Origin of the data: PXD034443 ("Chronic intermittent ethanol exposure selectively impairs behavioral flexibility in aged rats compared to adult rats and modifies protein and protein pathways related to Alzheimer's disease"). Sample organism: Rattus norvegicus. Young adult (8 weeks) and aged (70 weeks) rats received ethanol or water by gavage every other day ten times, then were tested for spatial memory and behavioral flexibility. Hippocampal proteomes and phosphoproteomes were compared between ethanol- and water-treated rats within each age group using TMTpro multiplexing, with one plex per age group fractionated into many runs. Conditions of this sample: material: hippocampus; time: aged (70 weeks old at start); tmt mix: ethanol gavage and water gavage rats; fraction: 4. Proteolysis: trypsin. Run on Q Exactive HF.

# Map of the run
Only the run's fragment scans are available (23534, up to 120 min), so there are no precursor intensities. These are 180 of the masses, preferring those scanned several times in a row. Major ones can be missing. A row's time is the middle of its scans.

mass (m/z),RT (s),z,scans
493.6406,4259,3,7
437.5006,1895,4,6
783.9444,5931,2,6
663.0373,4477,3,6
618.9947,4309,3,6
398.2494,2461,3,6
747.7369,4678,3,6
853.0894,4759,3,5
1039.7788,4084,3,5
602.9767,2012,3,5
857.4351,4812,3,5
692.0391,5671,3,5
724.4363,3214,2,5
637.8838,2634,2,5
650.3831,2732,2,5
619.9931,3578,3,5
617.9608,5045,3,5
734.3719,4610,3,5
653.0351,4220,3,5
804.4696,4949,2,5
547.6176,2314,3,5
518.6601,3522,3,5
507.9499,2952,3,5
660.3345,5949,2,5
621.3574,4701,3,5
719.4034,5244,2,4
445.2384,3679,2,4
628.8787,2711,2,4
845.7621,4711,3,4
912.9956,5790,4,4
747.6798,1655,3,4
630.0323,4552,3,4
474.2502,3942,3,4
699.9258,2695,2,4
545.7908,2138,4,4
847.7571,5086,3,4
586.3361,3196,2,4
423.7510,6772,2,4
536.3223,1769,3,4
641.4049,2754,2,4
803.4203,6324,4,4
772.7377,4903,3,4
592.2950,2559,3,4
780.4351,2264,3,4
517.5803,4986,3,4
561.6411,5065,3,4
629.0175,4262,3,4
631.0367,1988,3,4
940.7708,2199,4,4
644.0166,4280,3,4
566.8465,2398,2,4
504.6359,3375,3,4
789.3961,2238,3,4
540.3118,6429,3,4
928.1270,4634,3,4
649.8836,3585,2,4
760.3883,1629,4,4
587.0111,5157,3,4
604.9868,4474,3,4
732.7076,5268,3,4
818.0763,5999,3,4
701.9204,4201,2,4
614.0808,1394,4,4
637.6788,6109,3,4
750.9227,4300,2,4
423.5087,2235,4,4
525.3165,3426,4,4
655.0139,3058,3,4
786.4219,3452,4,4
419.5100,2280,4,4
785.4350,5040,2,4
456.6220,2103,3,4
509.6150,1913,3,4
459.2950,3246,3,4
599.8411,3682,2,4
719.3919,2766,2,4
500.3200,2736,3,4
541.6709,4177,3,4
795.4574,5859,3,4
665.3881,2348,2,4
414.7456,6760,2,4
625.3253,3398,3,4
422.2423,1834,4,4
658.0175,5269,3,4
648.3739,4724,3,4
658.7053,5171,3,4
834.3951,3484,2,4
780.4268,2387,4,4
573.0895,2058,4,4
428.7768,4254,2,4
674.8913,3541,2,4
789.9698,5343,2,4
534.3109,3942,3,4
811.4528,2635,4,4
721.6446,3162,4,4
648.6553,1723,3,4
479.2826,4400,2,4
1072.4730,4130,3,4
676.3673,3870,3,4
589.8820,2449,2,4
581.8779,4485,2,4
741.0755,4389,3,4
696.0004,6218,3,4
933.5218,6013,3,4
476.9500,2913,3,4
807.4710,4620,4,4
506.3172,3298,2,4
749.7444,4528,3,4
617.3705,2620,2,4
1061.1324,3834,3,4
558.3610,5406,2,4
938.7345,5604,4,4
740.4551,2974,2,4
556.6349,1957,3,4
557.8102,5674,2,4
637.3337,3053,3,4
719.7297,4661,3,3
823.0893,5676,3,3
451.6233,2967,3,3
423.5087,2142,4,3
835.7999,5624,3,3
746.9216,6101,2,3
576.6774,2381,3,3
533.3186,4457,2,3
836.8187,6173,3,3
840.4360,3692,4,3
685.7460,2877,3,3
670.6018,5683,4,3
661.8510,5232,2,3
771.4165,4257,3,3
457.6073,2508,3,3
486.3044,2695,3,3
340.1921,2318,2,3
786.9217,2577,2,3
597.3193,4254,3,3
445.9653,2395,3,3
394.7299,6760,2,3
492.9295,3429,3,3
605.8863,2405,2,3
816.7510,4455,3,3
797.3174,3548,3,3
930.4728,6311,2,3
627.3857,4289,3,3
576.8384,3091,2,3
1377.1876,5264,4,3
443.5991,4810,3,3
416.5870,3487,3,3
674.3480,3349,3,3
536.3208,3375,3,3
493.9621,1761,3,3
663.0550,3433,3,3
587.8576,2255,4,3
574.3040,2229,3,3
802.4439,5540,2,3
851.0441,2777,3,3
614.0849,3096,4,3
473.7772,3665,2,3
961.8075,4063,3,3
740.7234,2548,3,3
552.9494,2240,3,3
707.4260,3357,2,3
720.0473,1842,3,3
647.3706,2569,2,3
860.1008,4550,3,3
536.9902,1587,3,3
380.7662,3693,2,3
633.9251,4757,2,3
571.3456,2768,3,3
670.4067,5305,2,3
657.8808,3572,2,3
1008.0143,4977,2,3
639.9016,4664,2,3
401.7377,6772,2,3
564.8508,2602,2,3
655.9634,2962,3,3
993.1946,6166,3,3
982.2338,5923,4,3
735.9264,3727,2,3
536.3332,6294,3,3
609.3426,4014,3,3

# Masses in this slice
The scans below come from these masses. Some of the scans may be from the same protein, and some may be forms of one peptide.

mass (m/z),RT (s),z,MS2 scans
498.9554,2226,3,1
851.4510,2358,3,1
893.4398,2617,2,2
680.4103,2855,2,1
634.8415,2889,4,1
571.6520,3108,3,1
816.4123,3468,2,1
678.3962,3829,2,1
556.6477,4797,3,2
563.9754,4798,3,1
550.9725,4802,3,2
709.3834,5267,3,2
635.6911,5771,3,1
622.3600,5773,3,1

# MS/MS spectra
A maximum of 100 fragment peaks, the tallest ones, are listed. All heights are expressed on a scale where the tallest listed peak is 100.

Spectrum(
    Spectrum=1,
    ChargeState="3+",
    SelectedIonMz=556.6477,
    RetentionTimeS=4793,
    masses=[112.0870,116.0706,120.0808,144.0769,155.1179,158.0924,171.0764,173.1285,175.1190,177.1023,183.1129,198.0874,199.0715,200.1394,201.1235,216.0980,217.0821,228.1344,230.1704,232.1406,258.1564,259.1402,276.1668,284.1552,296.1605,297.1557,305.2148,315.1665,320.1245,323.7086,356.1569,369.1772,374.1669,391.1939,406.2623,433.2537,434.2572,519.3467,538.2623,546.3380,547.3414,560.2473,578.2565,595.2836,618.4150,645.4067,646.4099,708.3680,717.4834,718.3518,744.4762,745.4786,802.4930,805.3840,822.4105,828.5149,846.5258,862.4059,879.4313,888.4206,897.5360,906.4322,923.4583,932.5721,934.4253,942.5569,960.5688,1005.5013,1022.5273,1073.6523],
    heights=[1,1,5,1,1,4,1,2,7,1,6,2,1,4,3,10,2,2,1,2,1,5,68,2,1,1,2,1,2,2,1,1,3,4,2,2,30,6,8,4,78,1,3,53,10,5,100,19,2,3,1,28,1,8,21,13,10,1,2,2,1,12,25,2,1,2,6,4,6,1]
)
Explained peaks: 175.1190 is y_1+ +R | 276.1668 is y_2+ +T | 391.1939 is y_3+ +D | 538.2623 is y_4+ +F | 595.2836 is y_5+ +G | 708.3680 is y_6+ +L | 822.4105 is y_7+ +N | 923.4583 is y_8+ +T | 1022.5273 is y_9+ +V | 434.2572 is b_1+ +[+304.2071]-E | 547.3414 is b_2+ +L | 646.4099 is b_3+ +V | 745.4786 is b_4+ +V | 846.5258 is b_5+ +T | 960.5688 is b_6+ +N | 1073.6523 is b_7+ +L | 158.0924 is y_1-NH3+ | 258.1564 is y_2-H2O+ | 259.1402 is y_2-NH3+ | 374.1669 is y_3-NH3+ | 578.2565 is y_5-NH3+ | 805.3840 is y_7-NH3+ | 906.4322 is y_8-NH3+ | 1005.5013 is y_9-NH3+ | 828.5149 is b_5-H2O+ | 942.5569 is b_6-H2O+ | 406.2623 is a_1+ | 519.3467 is a_2+ | 618.4150 is a_3+ | 717.4834 is a_4+ | 932.5721 is a_6+ | 173.1285 is VT-CO internal | 183.1129 is VT-H2O internal | 198.0874 is TN-H2O internal | 199.0715 is DT-H2O internal | 200.1394 is NL-CO internal | 201.1235 is VT internal | 216.0980 is TN internal | 217.0821 is DT internal | 228.1344 is NL internal | 297.1557 is VTN-H2O internal | 315.1665 is VTN internal | 320.1245 is GFD internal | 112.0870 is imm. R-NH3 | 120.0808 is imm. F | 305.2148 is intact tag
Sequence: [+304.2071]-ELVVTNLGFDTR (prob. 99%)
Protein: ATP-dependent 6-phosphofructokinase, platelet type (Pfkp, P47860)

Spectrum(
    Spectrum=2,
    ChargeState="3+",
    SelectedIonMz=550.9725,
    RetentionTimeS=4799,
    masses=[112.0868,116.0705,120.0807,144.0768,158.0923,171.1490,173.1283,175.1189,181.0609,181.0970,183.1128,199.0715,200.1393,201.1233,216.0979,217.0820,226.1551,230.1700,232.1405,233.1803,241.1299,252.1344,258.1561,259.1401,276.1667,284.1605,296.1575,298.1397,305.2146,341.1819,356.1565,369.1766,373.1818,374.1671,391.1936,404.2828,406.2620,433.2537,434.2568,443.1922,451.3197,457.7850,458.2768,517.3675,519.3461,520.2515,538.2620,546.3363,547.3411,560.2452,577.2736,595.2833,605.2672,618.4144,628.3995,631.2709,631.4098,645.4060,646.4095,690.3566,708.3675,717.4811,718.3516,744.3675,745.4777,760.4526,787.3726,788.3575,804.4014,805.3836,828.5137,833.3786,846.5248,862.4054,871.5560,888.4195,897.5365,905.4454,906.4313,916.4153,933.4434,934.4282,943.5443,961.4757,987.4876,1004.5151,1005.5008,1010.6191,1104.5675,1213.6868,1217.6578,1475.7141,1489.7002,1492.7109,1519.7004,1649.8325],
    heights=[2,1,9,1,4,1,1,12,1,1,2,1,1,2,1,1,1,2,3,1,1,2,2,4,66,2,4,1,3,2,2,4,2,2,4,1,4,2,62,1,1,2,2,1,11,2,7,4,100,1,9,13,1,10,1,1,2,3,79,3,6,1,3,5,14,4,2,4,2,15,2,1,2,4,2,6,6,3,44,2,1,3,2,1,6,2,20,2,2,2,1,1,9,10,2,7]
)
Compared with scan 1, this peptide measures about 17.03 Da lighter. Recurring here: scan 1's b_4+, b_5+, y_1+, y_2+, y_3+, y_4+, y_5+ and y_6+. Moved by the same mass: that scan's b_6+ to 943.5443, y_7+ to 805.3836, y_8+ to 906.4313, y_9+ to 1005.5008.
Explained peaks: 175.1189 is y_1+ +R | 276.1667 is y_2+ +T | 391.1936 is y_3+ +D | 538.2620 is y_4+ +F | 595.2833 is y_5+ +G | 708.3675 is y_6+ +L | 805.3836 is y_7+ +N[-17.0265] | 906.4313 is y_8+ +T | 1005.5008 is y_9+ +V | 1104.5675 is y_10+ +V | 1217.6578 is y_11+ +L | 434.2568 is b_1+ +[+304.2071]-E | 547.3411 is b_2+ +L | 646.4095 is b_3+ +V | 745.4777 is b_4+ +V | 846.5248 is b_5+ +T | 943.5443 is b_6+ +N[-17.0265] | 158.0923 is y_1-NH3+ | 258.1561 is y_2-H2O+ | 259.1401 is y_2-NH3+ | 373.1818 is y_3-H2O+ | 374.1671 is y_3-NH3+ | 520.2515 is y_4-H2O+ | 577.2736 is y_5-H2O+ | 690.3566 is y_6-H2O+ | 787.3726 is y_7-H2O+ | 788.3575 is y_7-NH3+ | 888.4195 is y_8-H2O+ | 987.4876 is y_9-H2O+ | 628.3995 is b_3-H2O+ | 828.5137 is b_5-H2O+ | 406.2620 is a_1+ | 519.3461 is a_2+ | 618.4144 is a_3+ | 717.4811 is a_4+ | 173.1283 is VT-CO internal | 181.0609 is TN[-17.0265]-H2O internal | 183.1128 is VT-H2O internal | 199.0715 is TN[-17.0265] internal | 201.1233 is VT internal | 217.0820 is DT internal | 298.1397 is VTN[-17.0265] internal | 369.1766 is TN[-17.0265]LG internal | 112.0868 is imm. R-NH3 | 120.0807 is imm. F | 305.2146 is intact tag
Sequence: [+304.2071]-ELVVTN[-17.0265]LGFDTR (prob. 90%)
Protein: ATP-dependent 6-phosphofructokinase, platelet type (Pfkp, P47860)

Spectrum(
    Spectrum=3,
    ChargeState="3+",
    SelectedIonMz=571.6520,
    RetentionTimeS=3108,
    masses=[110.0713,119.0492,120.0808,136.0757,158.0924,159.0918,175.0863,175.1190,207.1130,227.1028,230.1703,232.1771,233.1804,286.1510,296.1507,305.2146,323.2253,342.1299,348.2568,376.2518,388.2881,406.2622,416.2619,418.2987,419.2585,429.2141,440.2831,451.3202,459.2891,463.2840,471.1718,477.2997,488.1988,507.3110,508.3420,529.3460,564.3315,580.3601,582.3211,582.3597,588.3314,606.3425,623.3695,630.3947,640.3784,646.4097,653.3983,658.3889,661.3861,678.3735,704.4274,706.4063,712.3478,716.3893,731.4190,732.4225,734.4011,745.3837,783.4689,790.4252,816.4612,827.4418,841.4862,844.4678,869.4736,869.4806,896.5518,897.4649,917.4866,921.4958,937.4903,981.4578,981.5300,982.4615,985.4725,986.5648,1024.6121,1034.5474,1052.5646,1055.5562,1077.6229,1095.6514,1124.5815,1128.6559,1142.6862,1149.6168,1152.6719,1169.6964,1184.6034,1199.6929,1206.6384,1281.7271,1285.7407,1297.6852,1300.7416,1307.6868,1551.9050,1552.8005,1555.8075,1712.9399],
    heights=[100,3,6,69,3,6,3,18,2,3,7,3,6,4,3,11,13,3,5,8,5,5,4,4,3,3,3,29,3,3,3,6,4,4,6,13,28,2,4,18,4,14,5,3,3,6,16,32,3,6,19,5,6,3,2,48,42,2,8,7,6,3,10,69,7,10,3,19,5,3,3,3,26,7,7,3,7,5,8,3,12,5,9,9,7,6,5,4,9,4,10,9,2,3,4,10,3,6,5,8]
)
Explained peaks: 175.1190 is y_1+ +R | 416.2619 is y_3+ +LQ | 529.3460 is y_4+ +L | 658.3889 is y_5+ +E | 844.4678 is y_6+ +W | 981.5300 is y_7+ +H | 1052.5646 is y_8+ +A | 1149.6168 is y_9+ +P | 1206.6384 is y_10+ +G | 1307.6868 is y_11+ +T | 406.2622 is b_1+ +[+304.2071]-T | 507.3110 is b_2+ +T | 564.3315 is b_3+ +G | 661.3861 is b_4+ +P | 732.4225 is b_5+ +A | 869.4806 is b_6+ +H | 1055.5562 is b_7+ +W | 1184.6034 is b_8+ +E | 1297.6852 is b_9+ +L | 158.0924 is y_1-NH3+ | 286.1510 is y_2-NH3+ | 640.3784 is y_5-H2O+ | 827.4418 is y_6-NH3+ | 1034.5474 is y_8-H2O+ | 704.4274 is a_5+ | 841.4862 is a_6+ | 1712.9399 is precursor+ | 429.2141 is WEL internal | 110.0713 is imm. H | 159.0918 is imm. W | 305.2146 is intact tag
Sequence: [+304.2071]-TTGPAHWELLQR (prob. 99%)
Protein: Omega-amidase NIT2 (Nit2, Q497B0)

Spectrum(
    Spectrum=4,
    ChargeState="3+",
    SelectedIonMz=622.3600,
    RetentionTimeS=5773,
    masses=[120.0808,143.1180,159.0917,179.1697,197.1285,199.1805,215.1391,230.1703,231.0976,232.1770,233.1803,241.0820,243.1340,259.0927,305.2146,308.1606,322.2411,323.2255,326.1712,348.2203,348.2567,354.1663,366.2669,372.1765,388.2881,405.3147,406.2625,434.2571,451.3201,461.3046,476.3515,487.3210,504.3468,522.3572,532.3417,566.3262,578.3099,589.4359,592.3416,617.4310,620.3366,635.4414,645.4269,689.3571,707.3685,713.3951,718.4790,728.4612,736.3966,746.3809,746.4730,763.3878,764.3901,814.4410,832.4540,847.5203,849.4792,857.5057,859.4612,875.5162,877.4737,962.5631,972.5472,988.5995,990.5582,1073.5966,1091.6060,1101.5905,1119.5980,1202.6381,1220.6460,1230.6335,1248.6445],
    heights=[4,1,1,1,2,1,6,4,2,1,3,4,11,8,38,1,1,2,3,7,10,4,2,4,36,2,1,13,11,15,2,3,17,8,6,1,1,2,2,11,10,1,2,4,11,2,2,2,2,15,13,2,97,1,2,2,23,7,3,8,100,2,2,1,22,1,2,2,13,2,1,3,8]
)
Explained peaks: 451.3201 is y_1+ +K[+304.2071] | 522.3572 is y_2+ +A | 635.4414 is y_3+ +L | 746.4730 is y_4+ +E[-18.0106] | 875.5162 is y_5+ +E | 988.5995 is y_6+ +L | 434.2571 is b_1+ +[+304.2071]-E | 620.3366 is b_2+ +W | 707.3685 is b_3+ +S | 764.3901 is b_4+ +G | 877.4737 is b_5+ +L | 990.5582 is b_6+ +L | 1119.5980 is b_7+ +E | 1230.6335 is b_8+ +E[-18.0106] | 504.3468 is y_2-H2O+ | 617.4310 is y_3-H2O+ | 728.4612 is y_4-H2O+ | 857.5057 is y_5-H2O+ | 689.3571 is b_3-H2O+ | 746.3809 is b_4-H2O+ | 859.4612 is b_5-H2O+ | 972.5472 is b_6-H2O+ | 1101.5905 is b_7-H2O+ | 406.2625 is a_1+ | 592.3416 is a_2+ | 736.3966 is a_4+ | 849.4792 is a_5+ | 962.5631 is a_6+ | 1091.6060 is a_7+ | 1202.6381 is a_8+ | 215.1391 is LE-CO internal | 241.0820 is EE[-18.0106] internal | 243.1340 is LE internal | 354.1663 is LEE[-18.0106] internal | 159.0917 is imm. W | 305.2146 is intact tag
Sequence: [+304.2071]-EWSGLLEE[-18.0106]LAK[+304.2071] (prob. 55%)
Protein: ATP-dependent 6-phosphofructokinase, platelet type (Pfkp, P47860), if the peptide is right

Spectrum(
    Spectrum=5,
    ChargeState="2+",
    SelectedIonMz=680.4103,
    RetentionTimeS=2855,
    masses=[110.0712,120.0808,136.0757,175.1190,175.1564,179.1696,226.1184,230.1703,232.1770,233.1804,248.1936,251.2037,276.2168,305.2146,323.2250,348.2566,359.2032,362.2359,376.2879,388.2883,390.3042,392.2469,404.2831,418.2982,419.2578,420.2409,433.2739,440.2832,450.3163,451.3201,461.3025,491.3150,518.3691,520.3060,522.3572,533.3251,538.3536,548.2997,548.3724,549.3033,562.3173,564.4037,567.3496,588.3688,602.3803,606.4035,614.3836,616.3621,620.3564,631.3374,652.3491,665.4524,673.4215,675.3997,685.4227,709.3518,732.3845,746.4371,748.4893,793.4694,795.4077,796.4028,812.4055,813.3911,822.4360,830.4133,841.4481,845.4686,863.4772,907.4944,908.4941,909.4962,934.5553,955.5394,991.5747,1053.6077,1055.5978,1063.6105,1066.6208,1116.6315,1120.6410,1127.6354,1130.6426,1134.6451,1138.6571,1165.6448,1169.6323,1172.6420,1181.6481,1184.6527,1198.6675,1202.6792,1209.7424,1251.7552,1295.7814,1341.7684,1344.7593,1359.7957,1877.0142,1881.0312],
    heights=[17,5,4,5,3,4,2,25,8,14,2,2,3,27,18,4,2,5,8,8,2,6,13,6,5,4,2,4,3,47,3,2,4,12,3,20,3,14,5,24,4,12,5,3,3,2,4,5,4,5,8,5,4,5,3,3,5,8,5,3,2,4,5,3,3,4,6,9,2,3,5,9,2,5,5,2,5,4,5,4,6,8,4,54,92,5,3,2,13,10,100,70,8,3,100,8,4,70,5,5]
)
Explained peaks: 451.3201 is y_1+ +K[+304.2071] | 614.3836 is y_2+ +Y | 685.4227 is y_3+ +A | 362.2359 is b_1+ +[+304.2071]-G | 433.2739 is b_2+ +A | 562.3173 is b_3+ +E | 675.3997 is b_4+ +L | 746.4371 is b_5+ +A | 909.4962 is b_6+ +Y | 136.0757 is imm. Y | 305.2146 is intact tag
Sequence: [+304.2071]-GAELAYK[+304.2071] (prob. 90%)
Protein: Anoctamin (Ano8, A0A8I6GCQ3)

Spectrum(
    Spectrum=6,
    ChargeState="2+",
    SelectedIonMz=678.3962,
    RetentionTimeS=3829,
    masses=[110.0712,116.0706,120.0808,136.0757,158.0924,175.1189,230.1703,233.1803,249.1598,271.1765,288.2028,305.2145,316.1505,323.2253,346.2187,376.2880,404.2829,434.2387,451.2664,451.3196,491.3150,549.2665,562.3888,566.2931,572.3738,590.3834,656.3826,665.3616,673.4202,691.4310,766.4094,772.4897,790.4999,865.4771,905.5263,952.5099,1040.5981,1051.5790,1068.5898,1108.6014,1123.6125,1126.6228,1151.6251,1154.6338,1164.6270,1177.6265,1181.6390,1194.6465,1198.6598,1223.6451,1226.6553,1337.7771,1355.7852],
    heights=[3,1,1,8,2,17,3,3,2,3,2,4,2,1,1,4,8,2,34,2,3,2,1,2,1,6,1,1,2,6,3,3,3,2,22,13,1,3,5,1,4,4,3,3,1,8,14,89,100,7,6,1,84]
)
Explained peaks: 175.1189 is y_1+ +R | 288.2028 is y_2+ +I | 451.2664 is y_3+ +Y | 566.2931 is y_4+ +D | 665.3616 is y_5+ +V | 766.4094 is y_6+ +T | 865.4771 is y_7+ +V | 952.5099 is y_8+ +S | 404.2829 is b_1+ +[+304.2071]-V | 491.3150 is b_2+ +S | 590.3834 is b_3+ +V | 691.4310 is b_4+ +T | 790.4999 is b_5+ +V | 905.5263 is b_6+ +D | 1068.5898 is b_7+ +Y | 158.0924 is y_1-NH3+ | 271.1765 is y_2-NH3+ | 434.2387 is y_3-NH3+ | 549.2665 is y_4-NH3+ | 572.3738 is b_3-H2O+ | 673.4202 is b_4-H2O+ | 772.4897 is b_5-H2O+ | 376.2880 is a_1+ | 562.3888 is a_3+ | 1040.5981 is a_7+ | 1355.7852 is precursor+ | 316.1505 is TVD internal | 136.0757 is imm. Y | 305.2145 is intact tag
Sequence: [+304.2071]-VSVTVDYIR (prob. 99%)
Protein: Staphylococcal nuclease domain-containing protein 1 (Snd1, Q66X93)

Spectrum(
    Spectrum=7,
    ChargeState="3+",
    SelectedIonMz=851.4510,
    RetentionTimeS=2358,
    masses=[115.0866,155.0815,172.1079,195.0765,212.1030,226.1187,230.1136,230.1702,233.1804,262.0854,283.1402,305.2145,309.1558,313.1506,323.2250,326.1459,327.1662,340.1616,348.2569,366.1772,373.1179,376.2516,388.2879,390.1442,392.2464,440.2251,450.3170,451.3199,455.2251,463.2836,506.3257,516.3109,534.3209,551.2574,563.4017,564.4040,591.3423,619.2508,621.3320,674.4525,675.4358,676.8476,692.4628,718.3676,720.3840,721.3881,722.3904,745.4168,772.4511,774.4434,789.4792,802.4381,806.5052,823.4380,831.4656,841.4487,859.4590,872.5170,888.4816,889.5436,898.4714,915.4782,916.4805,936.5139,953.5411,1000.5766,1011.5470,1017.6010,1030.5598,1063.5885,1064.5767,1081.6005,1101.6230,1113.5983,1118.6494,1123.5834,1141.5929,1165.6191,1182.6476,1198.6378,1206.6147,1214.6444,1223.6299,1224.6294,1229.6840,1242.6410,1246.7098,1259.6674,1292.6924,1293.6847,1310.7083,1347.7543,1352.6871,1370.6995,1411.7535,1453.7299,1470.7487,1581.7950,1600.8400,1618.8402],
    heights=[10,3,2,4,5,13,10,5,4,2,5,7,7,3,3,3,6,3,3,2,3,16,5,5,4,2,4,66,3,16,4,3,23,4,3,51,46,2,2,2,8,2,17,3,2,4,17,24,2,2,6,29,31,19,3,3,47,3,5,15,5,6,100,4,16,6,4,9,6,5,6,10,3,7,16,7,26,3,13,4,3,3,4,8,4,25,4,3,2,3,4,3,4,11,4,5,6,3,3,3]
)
Explained peaks: 451.3199 is y_1+ +K[+304.2071] | 564.4040 is y_2+ +L | 692.4628 is y_3+ +Q | 806.5052 is y_4+ +N | 953.5411 is y_5+ +M[+15.9949] | 1081.6005 is y_6+ +Q | 1182.6476 is y_7+ +T | 1310.7083 is y_8+ +Q | 1411.7535 is y_9+ +T | 376.2516 is b_1+ +[+304.2071]-A | 463.2836 is b_2+ +S | 534.3209 is b_3+ +A | 591.3423 is b_4+ +G | 745.4168 is b_6+ +PG | 802.4381 is b_7+ +G | 859.4590 is b_8+ +G | 916.4805 is b_9+ +G | 1141.5929 is b_11+ +PQ | 1242.6410 is b_12+ +T | 1370.6995 is b_13+ +Q | 674.4525 is y_3-H2O+ | 675.4358 is y_3-NH3+ | 789.4792 is y_4-NH3+ | 889.5436 is y_5-CH4SO+ | 936.5139 is y_5-NH3+ | 1017.6010 is y_6-CH4SO+ | 1064.5767 is y_6-NH3+ | 1118.6494 is y_7-CH4SO+ | 1165.6191 is y_7-NH3+ | 1246.7098 is y_8-CH4SO+ | 1292.6924 is y_8-H2O+ | 1293.6847 is y_8-NH3+ | 1347.7543 is y_9-CH4SO+ | 1618.8402 is y_11-H2O+ | 516.3109 is b_3-H2O+ | 841.4487 is b_8-H2O+ | 898.4714 is b_9-H2O+ | 1123.5834 is b_11-H2O+ | 1224.6294 is b_12-H2O+ | 1352.6871 is b_13-H2O+ | 1453.7299 is b_14-H2O+ | 1581.7950 is b_15-H2O+ | 348.2569 is a_1+ | 506.3257 is a_3+ | 774.4434 is a_7+ | 831.4656 is a_8+ | 888.4816 is a_9+ | 1113.5983 is a_11+ | 1214.6444 is a_12+ | 155.0815 is GP internal | 212.1030 is GPG internal | 226.1187 is PQ internal | 230.1136 is QT internal | 262.0854 is M[+15.9949]N internal | 283.1402 is GPQ internal | 309.1558 is PQT-H2O internal | 313.1506 is SAGP internal | 326.1459 is PGGGG internal | 327.1662 is PQT internal | 340.1616 is GGPQ internal | 390.1442 is QM[+15.9949]N internal | 455.2251 is PQTQ internal | 305.2145 is intact tag
Sequence: [+304.2071]-ASAGPGGGGPQTQTQM[+15.9949]NQLK[+304.2071] (prob. 99%)
Protein: Probable ATP-dependent RNA helicase DDX6 (Ddx6, D3ZD73)

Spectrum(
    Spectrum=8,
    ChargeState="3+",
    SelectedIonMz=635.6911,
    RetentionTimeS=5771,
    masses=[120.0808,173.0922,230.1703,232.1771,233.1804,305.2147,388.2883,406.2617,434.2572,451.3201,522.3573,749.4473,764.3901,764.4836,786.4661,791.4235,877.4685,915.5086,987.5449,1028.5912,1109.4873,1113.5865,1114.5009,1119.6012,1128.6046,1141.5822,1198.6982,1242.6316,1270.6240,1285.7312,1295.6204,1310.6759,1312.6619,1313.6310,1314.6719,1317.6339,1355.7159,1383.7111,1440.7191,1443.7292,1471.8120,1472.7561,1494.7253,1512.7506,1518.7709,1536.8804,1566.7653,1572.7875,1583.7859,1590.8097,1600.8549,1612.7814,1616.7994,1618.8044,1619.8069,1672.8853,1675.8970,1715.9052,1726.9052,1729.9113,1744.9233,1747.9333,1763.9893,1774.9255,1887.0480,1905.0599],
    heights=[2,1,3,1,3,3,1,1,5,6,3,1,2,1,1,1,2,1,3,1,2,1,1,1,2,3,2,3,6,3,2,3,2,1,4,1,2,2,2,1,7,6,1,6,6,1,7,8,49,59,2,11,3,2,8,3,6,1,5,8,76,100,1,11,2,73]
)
Explained peaks: 451.3201 is y_1+ +K[+304.2071] | 522.3573 is y_2+ +A | 786.4661 is y_4+ +E[+21.9819]L | 915.5086 is y_5+ +E | 1028.5912 is y_6+ +L | 1198.6982 is y_8+ +GL | 1285.7312 is y_9+ +S | 1471.8120 is y_10+ +W | 434.2572 is b_1+ +[+304.2071]-E | 764.3901 is b_4+ +WSG | 877.4685 is b_5+ +L | 1119.6012 is b_7+ +LE | 1270.6240 is b_8+ +E[+21.9819] | 1383.7111 is b_9+ +L | 406.2617 is a_1+ | 1242.6316 is a_8+ | 1355.7159 is a_9+ | 1905.0599 is precursor+ | 305.2147 is intact tag
Sequence: [+304.2071]-EWSGLLEELAK[+304.2071] and a sodium ion in place of a proton (+21.982 Da), position not fixed by the fragments (prob. 40%)
Protein: ATP-dependent 6-phosphofructokinase, platelet type (Pfkp, P47860), if the peptide is right

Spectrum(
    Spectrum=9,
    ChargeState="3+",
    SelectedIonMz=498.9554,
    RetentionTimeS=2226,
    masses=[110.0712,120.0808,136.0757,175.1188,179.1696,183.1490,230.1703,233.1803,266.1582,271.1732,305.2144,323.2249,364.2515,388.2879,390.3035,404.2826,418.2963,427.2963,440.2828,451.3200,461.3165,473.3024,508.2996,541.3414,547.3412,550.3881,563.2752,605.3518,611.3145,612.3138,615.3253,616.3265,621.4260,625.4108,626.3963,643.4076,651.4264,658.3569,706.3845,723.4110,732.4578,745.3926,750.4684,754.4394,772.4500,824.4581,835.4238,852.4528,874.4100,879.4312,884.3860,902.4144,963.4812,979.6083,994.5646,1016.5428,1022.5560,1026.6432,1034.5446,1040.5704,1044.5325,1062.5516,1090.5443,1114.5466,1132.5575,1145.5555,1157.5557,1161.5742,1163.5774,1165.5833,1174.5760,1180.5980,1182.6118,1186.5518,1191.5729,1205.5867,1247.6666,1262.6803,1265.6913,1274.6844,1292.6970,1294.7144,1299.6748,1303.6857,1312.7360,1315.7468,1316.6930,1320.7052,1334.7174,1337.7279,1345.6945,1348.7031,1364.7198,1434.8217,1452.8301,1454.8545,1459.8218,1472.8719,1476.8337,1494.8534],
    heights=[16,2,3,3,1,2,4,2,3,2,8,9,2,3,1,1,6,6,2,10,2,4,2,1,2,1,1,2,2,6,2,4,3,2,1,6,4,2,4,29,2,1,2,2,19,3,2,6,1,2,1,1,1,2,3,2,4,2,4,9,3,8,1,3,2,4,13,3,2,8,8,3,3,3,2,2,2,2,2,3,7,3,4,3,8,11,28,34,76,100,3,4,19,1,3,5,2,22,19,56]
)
Explained peaks: 451.3200 is y_1+ +K[+304.2071] | 550.3881 is y_2+ +V | 621.4260 is y_3+ +A | 772.4500 is y_4+ +E[+21.9819] | 1034.5446 is y_6+ +FD | 461.3165 is b_1+ +[+304.2071]-R | 723.4110 is b_3+ +FD | 1044.5325 is b_6+ +E[+21.9819]AV | 754.4394 is y_4-H2O+ | 1016.5428 is y_6-H2O+ | 706.3845 is b_3-NH3+ | 1494.8534 is precursor+ | 120.0808 is imm. F | 305.2144 is intact tag
Sequence: [+304.2071]-RFDEAVK[+304.2071] with a sodium ion in place of a proton (+21.982 Da); the site is not settled (prob. 40%)
Protein: ATP-dependent 6-phosphofructokinase, platelet type (Pfkp, P47860), if the peptide is right

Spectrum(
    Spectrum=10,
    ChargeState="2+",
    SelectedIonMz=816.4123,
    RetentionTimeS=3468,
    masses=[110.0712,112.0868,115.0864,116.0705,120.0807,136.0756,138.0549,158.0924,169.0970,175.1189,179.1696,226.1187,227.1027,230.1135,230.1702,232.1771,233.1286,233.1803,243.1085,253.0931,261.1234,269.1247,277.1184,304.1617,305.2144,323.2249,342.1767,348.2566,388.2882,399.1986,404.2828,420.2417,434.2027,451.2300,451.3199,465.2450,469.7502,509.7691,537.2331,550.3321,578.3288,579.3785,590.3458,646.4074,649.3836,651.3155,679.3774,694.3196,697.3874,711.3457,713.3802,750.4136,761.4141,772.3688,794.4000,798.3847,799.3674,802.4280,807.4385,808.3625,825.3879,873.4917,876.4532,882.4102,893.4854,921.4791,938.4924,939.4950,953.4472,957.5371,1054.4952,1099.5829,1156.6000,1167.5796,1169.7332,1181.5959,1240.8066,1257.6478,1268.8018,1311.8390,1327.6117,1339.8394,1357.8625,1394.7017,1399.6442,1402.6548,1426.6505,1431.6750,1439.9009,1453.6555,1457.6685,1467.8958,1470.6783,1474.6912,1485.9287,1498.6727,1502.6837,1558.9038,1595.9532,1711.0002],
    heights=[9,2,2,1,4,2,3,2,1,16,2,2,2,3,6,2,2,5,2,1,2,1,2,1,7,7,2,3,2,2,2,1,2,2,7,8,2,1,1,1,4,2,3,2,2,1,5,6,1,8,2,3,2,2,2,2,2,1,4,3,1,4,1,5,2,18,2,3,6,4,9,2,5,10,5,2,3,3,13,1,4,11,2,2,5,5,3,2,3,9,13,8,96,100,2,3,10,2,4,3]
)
Explained peaks: 175.1189 is y_1+ +R | 304.1617 is y_2+ +E | 451.2300 is y_3+ +F | 711.3457 is y_5+ +PY | 825.3879 is y_6+ +N | 882.4102 is y_7+ +G | 953.4472 is y_8+ +A | 1054.4952 is y_9+ +T | 1167.5796 is y_10+ +L | 465.2450 is b_1+ +[+304.2071]-C[+57.0215] | 578.3288 is b_2+ +L | 679.3774 is b_3+ +T | 750.4136 is b_4+ +A | 807.4385 is b_5+ +G | 921.4791 is b_6+ +N | 1181.5959 is b_8+ +PY | 158.0924 is y_1-NH3+ | 434.2027 is y_3-NH3+ | 694.3196 is y_5-NH3+ | 808.3625 is y_6-NH3+ | 550.3321 is a_2+ | 893.4854 is a_6+ | 230.1135 is TAG internal | 243.1085 is AGN internal | 269.1247 is GNP internal | 537.2331 is PYFE internal | 112.0868 is imm. R-NH3 | 120.0807 is imm. F | 136.0756 is imm. Y | 305.2144 is intact tag
Sequence: [+304.2071]-C[+57.0215]LTAGNPYFER (prob. 99%)
Protein: dolichol kinase (Dolk, D3ZLM6)

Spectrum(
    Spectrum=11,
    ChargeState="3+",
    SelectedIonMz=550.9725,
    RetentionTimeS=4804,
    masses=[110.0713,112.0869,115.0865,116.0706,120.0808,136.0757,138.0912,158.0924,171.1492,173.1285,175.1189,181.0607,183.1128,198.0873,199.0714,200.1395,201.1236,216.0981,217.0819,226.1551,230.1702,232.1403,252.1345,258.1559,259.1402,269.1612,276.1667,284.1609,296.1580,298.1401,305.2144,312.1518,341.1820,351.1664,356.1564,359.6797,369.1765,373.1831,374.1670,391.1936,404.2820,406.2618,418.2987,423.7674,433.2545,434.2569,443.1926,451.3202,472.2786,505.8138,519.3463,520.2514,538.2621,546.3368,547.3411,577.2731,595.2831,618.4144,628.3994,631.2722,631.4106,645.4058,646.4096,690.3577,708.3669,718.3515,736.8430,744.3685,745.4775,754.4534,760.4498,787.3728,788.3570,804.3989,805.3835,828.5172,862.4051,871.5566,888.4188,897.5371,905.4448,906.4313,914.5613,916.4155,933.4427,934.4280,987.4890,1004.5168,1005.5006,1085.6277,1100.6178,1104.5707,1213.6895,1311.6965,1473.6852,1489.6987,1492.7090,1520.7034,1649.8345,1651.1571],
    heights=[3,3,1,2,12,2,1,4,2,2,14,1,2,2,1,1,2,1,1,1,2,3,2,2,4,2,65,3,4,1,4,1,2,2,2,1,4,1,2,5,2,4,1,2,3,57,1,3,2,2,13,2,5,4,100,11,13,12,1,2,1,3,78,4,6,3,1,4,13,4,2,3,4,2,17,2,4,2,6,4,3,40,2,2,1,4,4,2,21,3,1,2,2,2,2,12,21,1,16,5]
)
The same precursor as scan 2 and at about the same time. The peaks in common include scan 2's y_3+, y_4+, y_5+, y_6+, y_7+, y_8+, y_9+ and y_10+.
Explained peaks: 175.1189 is y_1+ +R | 276.1667 is y_2+ +T | 391.1936 is y_3+ +D | 538.2621 is y_4+ +F | 595.2831 is y_5+ +G | 708.3669 is y_6+ +L | 805.3835 is y_7+ +N[-17.0265] | 906.4313 is y_8+ +T | 1005.5006 is y_9+ +V | 1104.5707 is y_10+ +V | 434.2569 is b_1+ +[+304.2071]-E | 547.3411 is b_2+ +L | 646.4096 is b_3+ +V | 745.4775 is b_4+ +V | 158.0924 is y_1-NH3+ | 258.1559 is y_2-H2O+ | 259.1402 is y_2-NH3+ | 373.1831 is y_3-H2O+ | 374.1670 is y_3-NH3+ | 520.2514 is y_4-H2O+ | 577.2731 is y_5-H2O+ | 690.3577 is y_6-H2O+ | 787.3728 is y_7-H2O+ | 788.3570 is y_7-NH3+ | 888.4188 is y_8-H2O+ | 987.4890 is y_9-H2O+ | 628.3994 is b_3-H2O+ | 828.5172 is b_5-H2O+ | 406.2618 is a_1+ | 519.3463 is a_2+ | 618.4144 is a_3+ | 173.1285 is VT-CO internal | 181.0607 is TN[-17.0265]-H2O internal | 183.1128 is VT-H2O internal | 199.0714 is TN[-17.0265] internal | 201.1236 is VT internal | 217.0819 is DT internal | 298.1401 is VTN[-17.0265] internal | 369.1765 is TN[-17.0265]LG internal | 112.0869 is imm. R-NH3 | 120.0808 is imm. F | 305.2144 is intact tag
Sequence: [+304.2071]-ELVVTN[-17.0265]LGFDTR (prob. 75%)
Protein: ATP-dependent 6-phosphofructokinase, platelet type (Pfkp, P47860), if the peptide is right

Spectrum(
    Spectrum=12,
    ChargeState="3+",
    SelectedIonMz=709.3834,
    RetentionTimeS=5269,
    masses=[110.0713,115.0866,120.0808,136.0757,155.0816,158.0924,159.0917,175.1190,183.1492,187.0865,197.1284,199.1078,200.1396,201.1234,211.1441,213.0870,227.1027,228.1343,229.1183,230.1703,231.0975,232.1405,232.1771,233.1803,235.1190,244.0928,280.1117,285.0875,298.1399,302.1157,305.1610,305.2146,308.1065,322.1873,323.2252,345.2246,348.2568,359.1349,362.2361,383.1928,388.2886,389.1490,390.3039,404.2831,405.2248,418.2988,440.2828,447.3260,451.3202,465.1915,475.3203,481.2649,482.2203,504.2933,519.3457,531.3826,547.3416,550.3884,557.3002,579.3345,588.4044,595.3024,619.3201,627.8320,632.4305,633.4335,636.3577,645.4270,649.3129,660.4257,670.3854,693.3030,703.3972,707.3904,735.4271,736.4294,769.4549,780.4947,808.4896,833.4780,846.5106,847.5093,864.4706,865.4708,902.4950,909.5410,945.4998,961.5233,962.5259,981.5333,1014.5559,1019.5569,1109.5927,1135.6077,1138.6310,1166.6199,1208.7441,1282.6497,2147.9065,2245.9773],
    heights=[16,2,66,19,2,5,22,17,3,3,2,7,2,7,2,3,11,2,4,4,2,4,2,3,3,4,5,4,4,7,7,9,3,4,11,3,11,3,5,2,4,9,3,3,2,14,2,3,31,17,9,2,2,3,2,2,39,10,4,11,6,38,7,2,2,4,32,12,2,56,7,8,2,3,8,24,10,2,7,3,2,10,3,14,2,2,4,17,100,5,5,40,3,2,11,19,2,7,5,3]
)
Explained peaks: 175.1190 is y_1+ +R | 232.1405 is y_2+ +G | 345.2246 is y_3+ +I | 579.3345 is y_5+ +PH | 636.3577 is y_6+ +G | 735.4271 is y_7+ +V | 864.4706 is y_8+ +E | 481.2649 is y_9++ +P | 418.2988 is b_1+ +[+304.2071]-L | 547.3416 is b_2+ +E | 660.4257 is b_3+ +I | 846.5106 is b_4+ +W | 961.5233 is b_5+ +D | 158.0924 is y_1-NH3+ | 390.3039 is a_1+ | 519.3457 is a_2+ | 632.4305 is a_3+ | 359.1349 is WDG internal | 383.1928 is PEVG internal | 405.2248 is GPHI internal | 110.0713 is imm. H | 120.0808 is imm. F | 159.0917 is imm. W | 305.2146 is intact tag
Sequence: [+304.2071]-LEIWDGFPEVGPHIGR (prob. 99%)
Protein: Neuropilin-1 (Nrp1, Q9QWJ9)

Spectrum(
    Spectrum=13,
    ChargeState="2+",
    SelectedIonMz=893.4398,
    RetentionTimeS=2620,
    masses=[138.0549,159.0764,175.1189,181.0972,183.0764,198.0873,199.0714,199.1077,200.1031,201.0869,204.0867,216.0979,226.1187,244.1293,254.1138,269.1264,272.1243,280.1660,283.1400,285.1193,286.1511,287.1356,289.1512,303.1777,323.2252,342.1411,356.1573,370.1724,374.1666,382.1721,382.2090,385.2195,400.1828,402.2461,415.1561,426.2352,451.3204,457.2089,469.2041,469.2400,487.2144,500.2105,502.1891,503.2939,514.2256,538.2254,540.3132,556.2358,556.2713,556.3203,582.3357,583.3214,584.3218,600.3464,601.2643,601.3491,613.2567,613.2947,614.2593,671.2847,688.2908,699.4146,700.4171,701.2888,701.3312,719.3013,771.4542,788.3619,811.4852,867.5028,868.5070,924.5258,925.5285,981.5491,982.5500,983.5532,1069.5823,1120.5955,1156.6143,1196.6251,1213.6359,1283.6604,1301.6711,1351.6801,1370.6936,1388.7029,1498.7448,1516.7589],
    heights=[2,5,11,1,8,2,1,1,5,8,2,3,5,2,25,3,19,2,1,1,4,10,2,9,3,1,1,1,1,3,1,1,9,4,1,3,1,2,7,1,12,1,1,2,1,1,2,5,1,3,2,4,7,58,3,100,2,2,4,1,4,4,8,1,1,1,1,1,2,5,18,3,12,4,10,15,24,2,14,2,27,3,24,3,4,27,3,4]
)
Explained peaks: 175.1189 is y_1+ +R | 303.1777 is y_2+ +Q | 402.2461 is y_3+ +V | 503.2939 is y_4+ +T | 600.3464 is y_5+ +P | 699.4146 is y_6+ +V | 867.5028 is y_8+ +PA | 924.5258 is y_9+ +G | 981.5491 is y_10+ +G | 201.0869 is b_2+ +[+42.0106]-AS | 272.1243 is b_3+ +A | 400.1828 is b_4+ +Q | 487.2144 is b_5+ +S | 286.1511 is y_2-NH3+ | 385.2195 is y_3-NH3+ | 582.3357 is y_5-H2O+ | 583.3214 is y_5-NH3+ | 183.0764 is b_2-H2O+ | 254.1138 is b_3-H2O+ | 382.1721 is b_4-H2O+ | 469.2041 is b_5-H2O+ | 556.2358 is b_6-H2O+ | 613.2567 is b_7-H2O+ | 244.1293 is a_3+ | 226.1187 is GPA internal | 269.1264 is SAQ-H2O internal | 283.1400 is GGPA internal | 287.1356 is SAQ internal | 374.1666 is SAQS internal | 426.2352 is PTVQ internal
Sequence: [+42.0106]-ASAQSSGSSGGPAVPTVQR (prob. 99%)
Protein: Staphylococcal nuclease domain-containing protein 1 (Snd1, Q66X93)

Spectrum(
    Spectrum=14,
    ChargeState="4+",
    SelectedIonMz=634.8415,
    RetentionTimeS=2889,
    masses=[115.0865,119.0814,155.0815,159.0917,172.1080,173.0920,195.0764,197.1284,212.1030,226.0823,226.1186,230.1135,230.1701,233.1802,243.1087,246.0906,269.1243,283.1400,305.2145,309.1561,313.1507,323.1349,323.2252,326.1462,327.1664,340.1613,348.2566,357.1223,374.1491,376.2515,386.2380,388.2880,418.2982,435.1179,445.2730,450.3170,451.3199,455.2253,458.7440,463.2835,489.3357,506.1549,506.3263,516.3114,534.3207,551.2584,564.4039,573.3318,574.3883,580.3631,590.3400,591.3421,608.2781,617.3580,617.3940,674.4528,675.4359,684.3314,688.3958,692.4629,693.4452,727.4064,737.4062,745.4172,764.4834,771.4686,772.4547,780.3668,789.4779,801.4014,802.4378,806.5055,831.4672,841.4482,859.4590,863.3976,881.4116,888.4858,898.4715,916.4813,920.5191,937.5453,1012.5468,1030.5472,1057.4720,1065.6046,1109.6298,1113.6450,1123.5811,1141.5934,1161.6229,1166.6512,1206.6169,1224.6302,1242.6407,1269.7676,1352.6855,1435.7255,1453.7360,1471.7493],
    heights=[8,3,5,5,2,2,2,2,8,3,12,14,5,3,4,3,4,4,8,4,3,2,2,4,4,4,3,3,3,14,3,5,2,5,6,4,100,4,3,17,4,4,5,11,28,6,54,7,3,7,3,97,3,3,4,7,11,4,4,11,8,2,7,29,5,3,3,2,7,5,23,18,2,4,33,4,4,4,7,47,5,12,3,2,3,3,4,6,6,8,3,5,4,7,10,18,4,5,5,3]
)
Compared with scan 7, this peptide measures about 15.99 Da lighter. Shared peaks include scan 7's b_8+, b_9+, b_11+, b_12+, y_1+, y_2+, y_3+ and y_4+. Shifted by that mass: scan 7's y_5+ to 937.5453, y_6+ to 1065.6046, y_7+ to 1166.6512.
Explained peaks: 451.3199 is y_1+ +K[+304.2071] | 564.4039 is y_2+ +L | 692.4629 is y_3+ +Q | 806.5055 is y_4+ +N | 937.5453 is y_5+ +M | 1065.6046 is y_6+ +Q | 1166.6512 is y_7+ +T | 376.2515 is b_1+ +[+304.2071]-A | 463.2835 is b_2+ +S | 534.3207 is b_3+ +A | 591.3421 is b_4+ +G | 688.3958 is b_5+ +P | 745.4172 is b_6+ +G | 802.4378 is b_7+ +G | 859.4590 is b_8+ +G | 916.4813 is b_9+ +G | 1141.5934 is b_11+ +PQ | 1242.6407 is b_12+ +T | 1471.7493 is b_14+ +QT | 674.4528 is y_3-H2O+ | 675.4359 is y_3-NH3+ | 789.4779 is y_4-NH3+ | 920.5191 is y_5-NH3+ | 445.2730 is b_2-H2O+ | 516.3114 is b_3-H2O+ | 573.3318 is b_4-H2O+ | 727.4064 is b_6-H2O+ | 841.4482 is b_8-H2O+ | 898.4715 is b_9-H2O+ | 1123.5811 is b_11-H2O+ | 1224.6302 is b_12-H2O+ | 1352.6855 is b_13-H2O+ | 1453.7360 is b_14-H2O+ | 348.2566 is a_1+ | 506.3263 is a_3+ | 831.4672 is a_8+ | 888.4858 is a_9+ | 155.0815 is GP internal | 212.1030 is GPG internal | 226.1186 is PQ internal | 230.1135 is QT internal | 243.1087 is NQ internal | 246.0906 is MN internal | 269.1243 is GPGG internal | 283.1400 is GPQ internal | 309.1561 is PQT-H2O internal | 313.1507 is SAGP internal | 326.1462 is PGGGG internal | 327.1664 is PQT internal | 340.1613 is GGPQ internal | 374.1491 is QMN internal | 455.2253 is PQTQ internal | 684.3314 is PQTQTQ internal | 305.2145 is intact tag
Sequence: [+304.2071]-ASAGPGGGGPQTQTQMNQLK[+304.2071] (prob. 99%)
Protein: Probable ATP-dependent RNA helicase DDX6 (Ddx6, D3ZD73)

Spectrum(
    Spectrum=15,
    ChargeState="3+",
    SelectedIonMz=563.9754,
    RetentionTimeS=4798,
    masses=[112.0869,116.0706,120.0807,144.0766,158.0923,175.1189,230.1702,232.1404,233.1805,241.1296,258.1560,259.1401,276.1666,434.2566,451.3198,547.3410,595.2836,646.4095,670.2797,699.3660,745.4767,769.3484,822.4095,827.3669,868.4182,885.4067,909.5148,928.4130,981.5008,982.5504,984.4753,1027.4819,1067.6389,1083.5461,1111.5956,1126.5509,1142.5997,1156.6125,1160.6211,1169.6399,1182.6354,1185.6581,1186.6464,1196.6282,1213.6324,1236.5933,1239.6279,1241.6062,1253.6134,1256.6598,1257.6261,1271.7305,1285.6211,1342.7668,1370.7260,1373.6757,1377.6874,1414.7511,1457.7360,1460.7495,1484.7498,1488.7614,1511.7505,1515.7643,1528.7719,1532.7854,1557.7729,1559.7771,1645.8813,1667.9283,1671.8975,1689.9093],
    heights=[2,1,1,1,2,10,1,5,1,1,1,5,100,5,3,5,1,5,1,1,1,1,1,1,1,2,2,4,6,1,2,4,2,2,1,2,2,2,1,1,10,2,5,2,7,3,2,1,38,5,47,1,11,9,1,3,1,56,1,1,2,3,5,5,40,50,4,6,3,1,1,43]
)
Explained peaks: no ion series assigned
Sequence: unidentified

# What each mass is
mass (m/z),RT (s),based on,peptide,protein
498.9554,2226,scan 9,[+304.2071]-RFDEAVK[+304.2071] with a sodium ion in place of a proton (+21.982 Da) (unlocalised) (only a guess),"Pfkp, if the peptide is right"
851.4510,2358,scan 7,[+304.2071]-ASAGPGGGGPQTQTQM[+15.9949]NQLK[+304.2071],Ddx6
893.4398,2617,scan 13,[+42.0106]-ASAQSSGSSGGPAVPTVQR,Snd1
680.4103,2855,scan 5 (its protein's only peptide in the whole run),[+304.2071]-GAELAYK[+304.2071],Ano8 (rests on one peptide)
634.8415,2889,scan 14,[+304.2071]-ASAGPGGGGPQTQTQMNQLK[+304.2071],Ddx6
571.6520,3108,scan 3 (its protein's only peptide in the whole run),[+304.2071]-TTGPAHWELLQR,Nit2 (rests on one peptide)
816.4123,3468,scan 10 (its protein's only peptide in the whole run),[+304.2071]-C[+57.0215]LTAGNPYFER,Dolk (rests on one peptide)
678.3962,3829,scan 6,[+304.2071]-VSVTVDYIR,Snd1
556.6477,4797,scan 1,[+304.2071]-ELVVTNLGFDTR,Pfkp
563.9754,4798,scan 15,unlabelled,-
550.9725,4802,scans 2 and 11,[+304.2071]-ELVVTN[-17.0265]LGFDTR,Pfkp
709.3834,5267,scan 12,[+304.2071]-LEIWDGFPEVGPHIGR,Nrp1
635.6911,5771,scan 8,[+304.2071]-EWSGLLEELAK[+304.2071] with a sodium ion in place of a proton (+21.982 Da) (unlocalised) (only a guess),"Pfkp, if the peptide is right"
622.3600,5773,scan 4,[+304.2071]-EWSGLLEE[-18.0106]LAK[+304.2071] (uncertain),"Pfkp, if the peptide is right"

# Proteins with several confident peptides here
- Scans 6 and 13: 2 peptides of Staphylococcal nuclease domain-containing protein 1 (Snd1, Q66X93). These scans cover residues 2-20 and 414-422 of its 909 residues.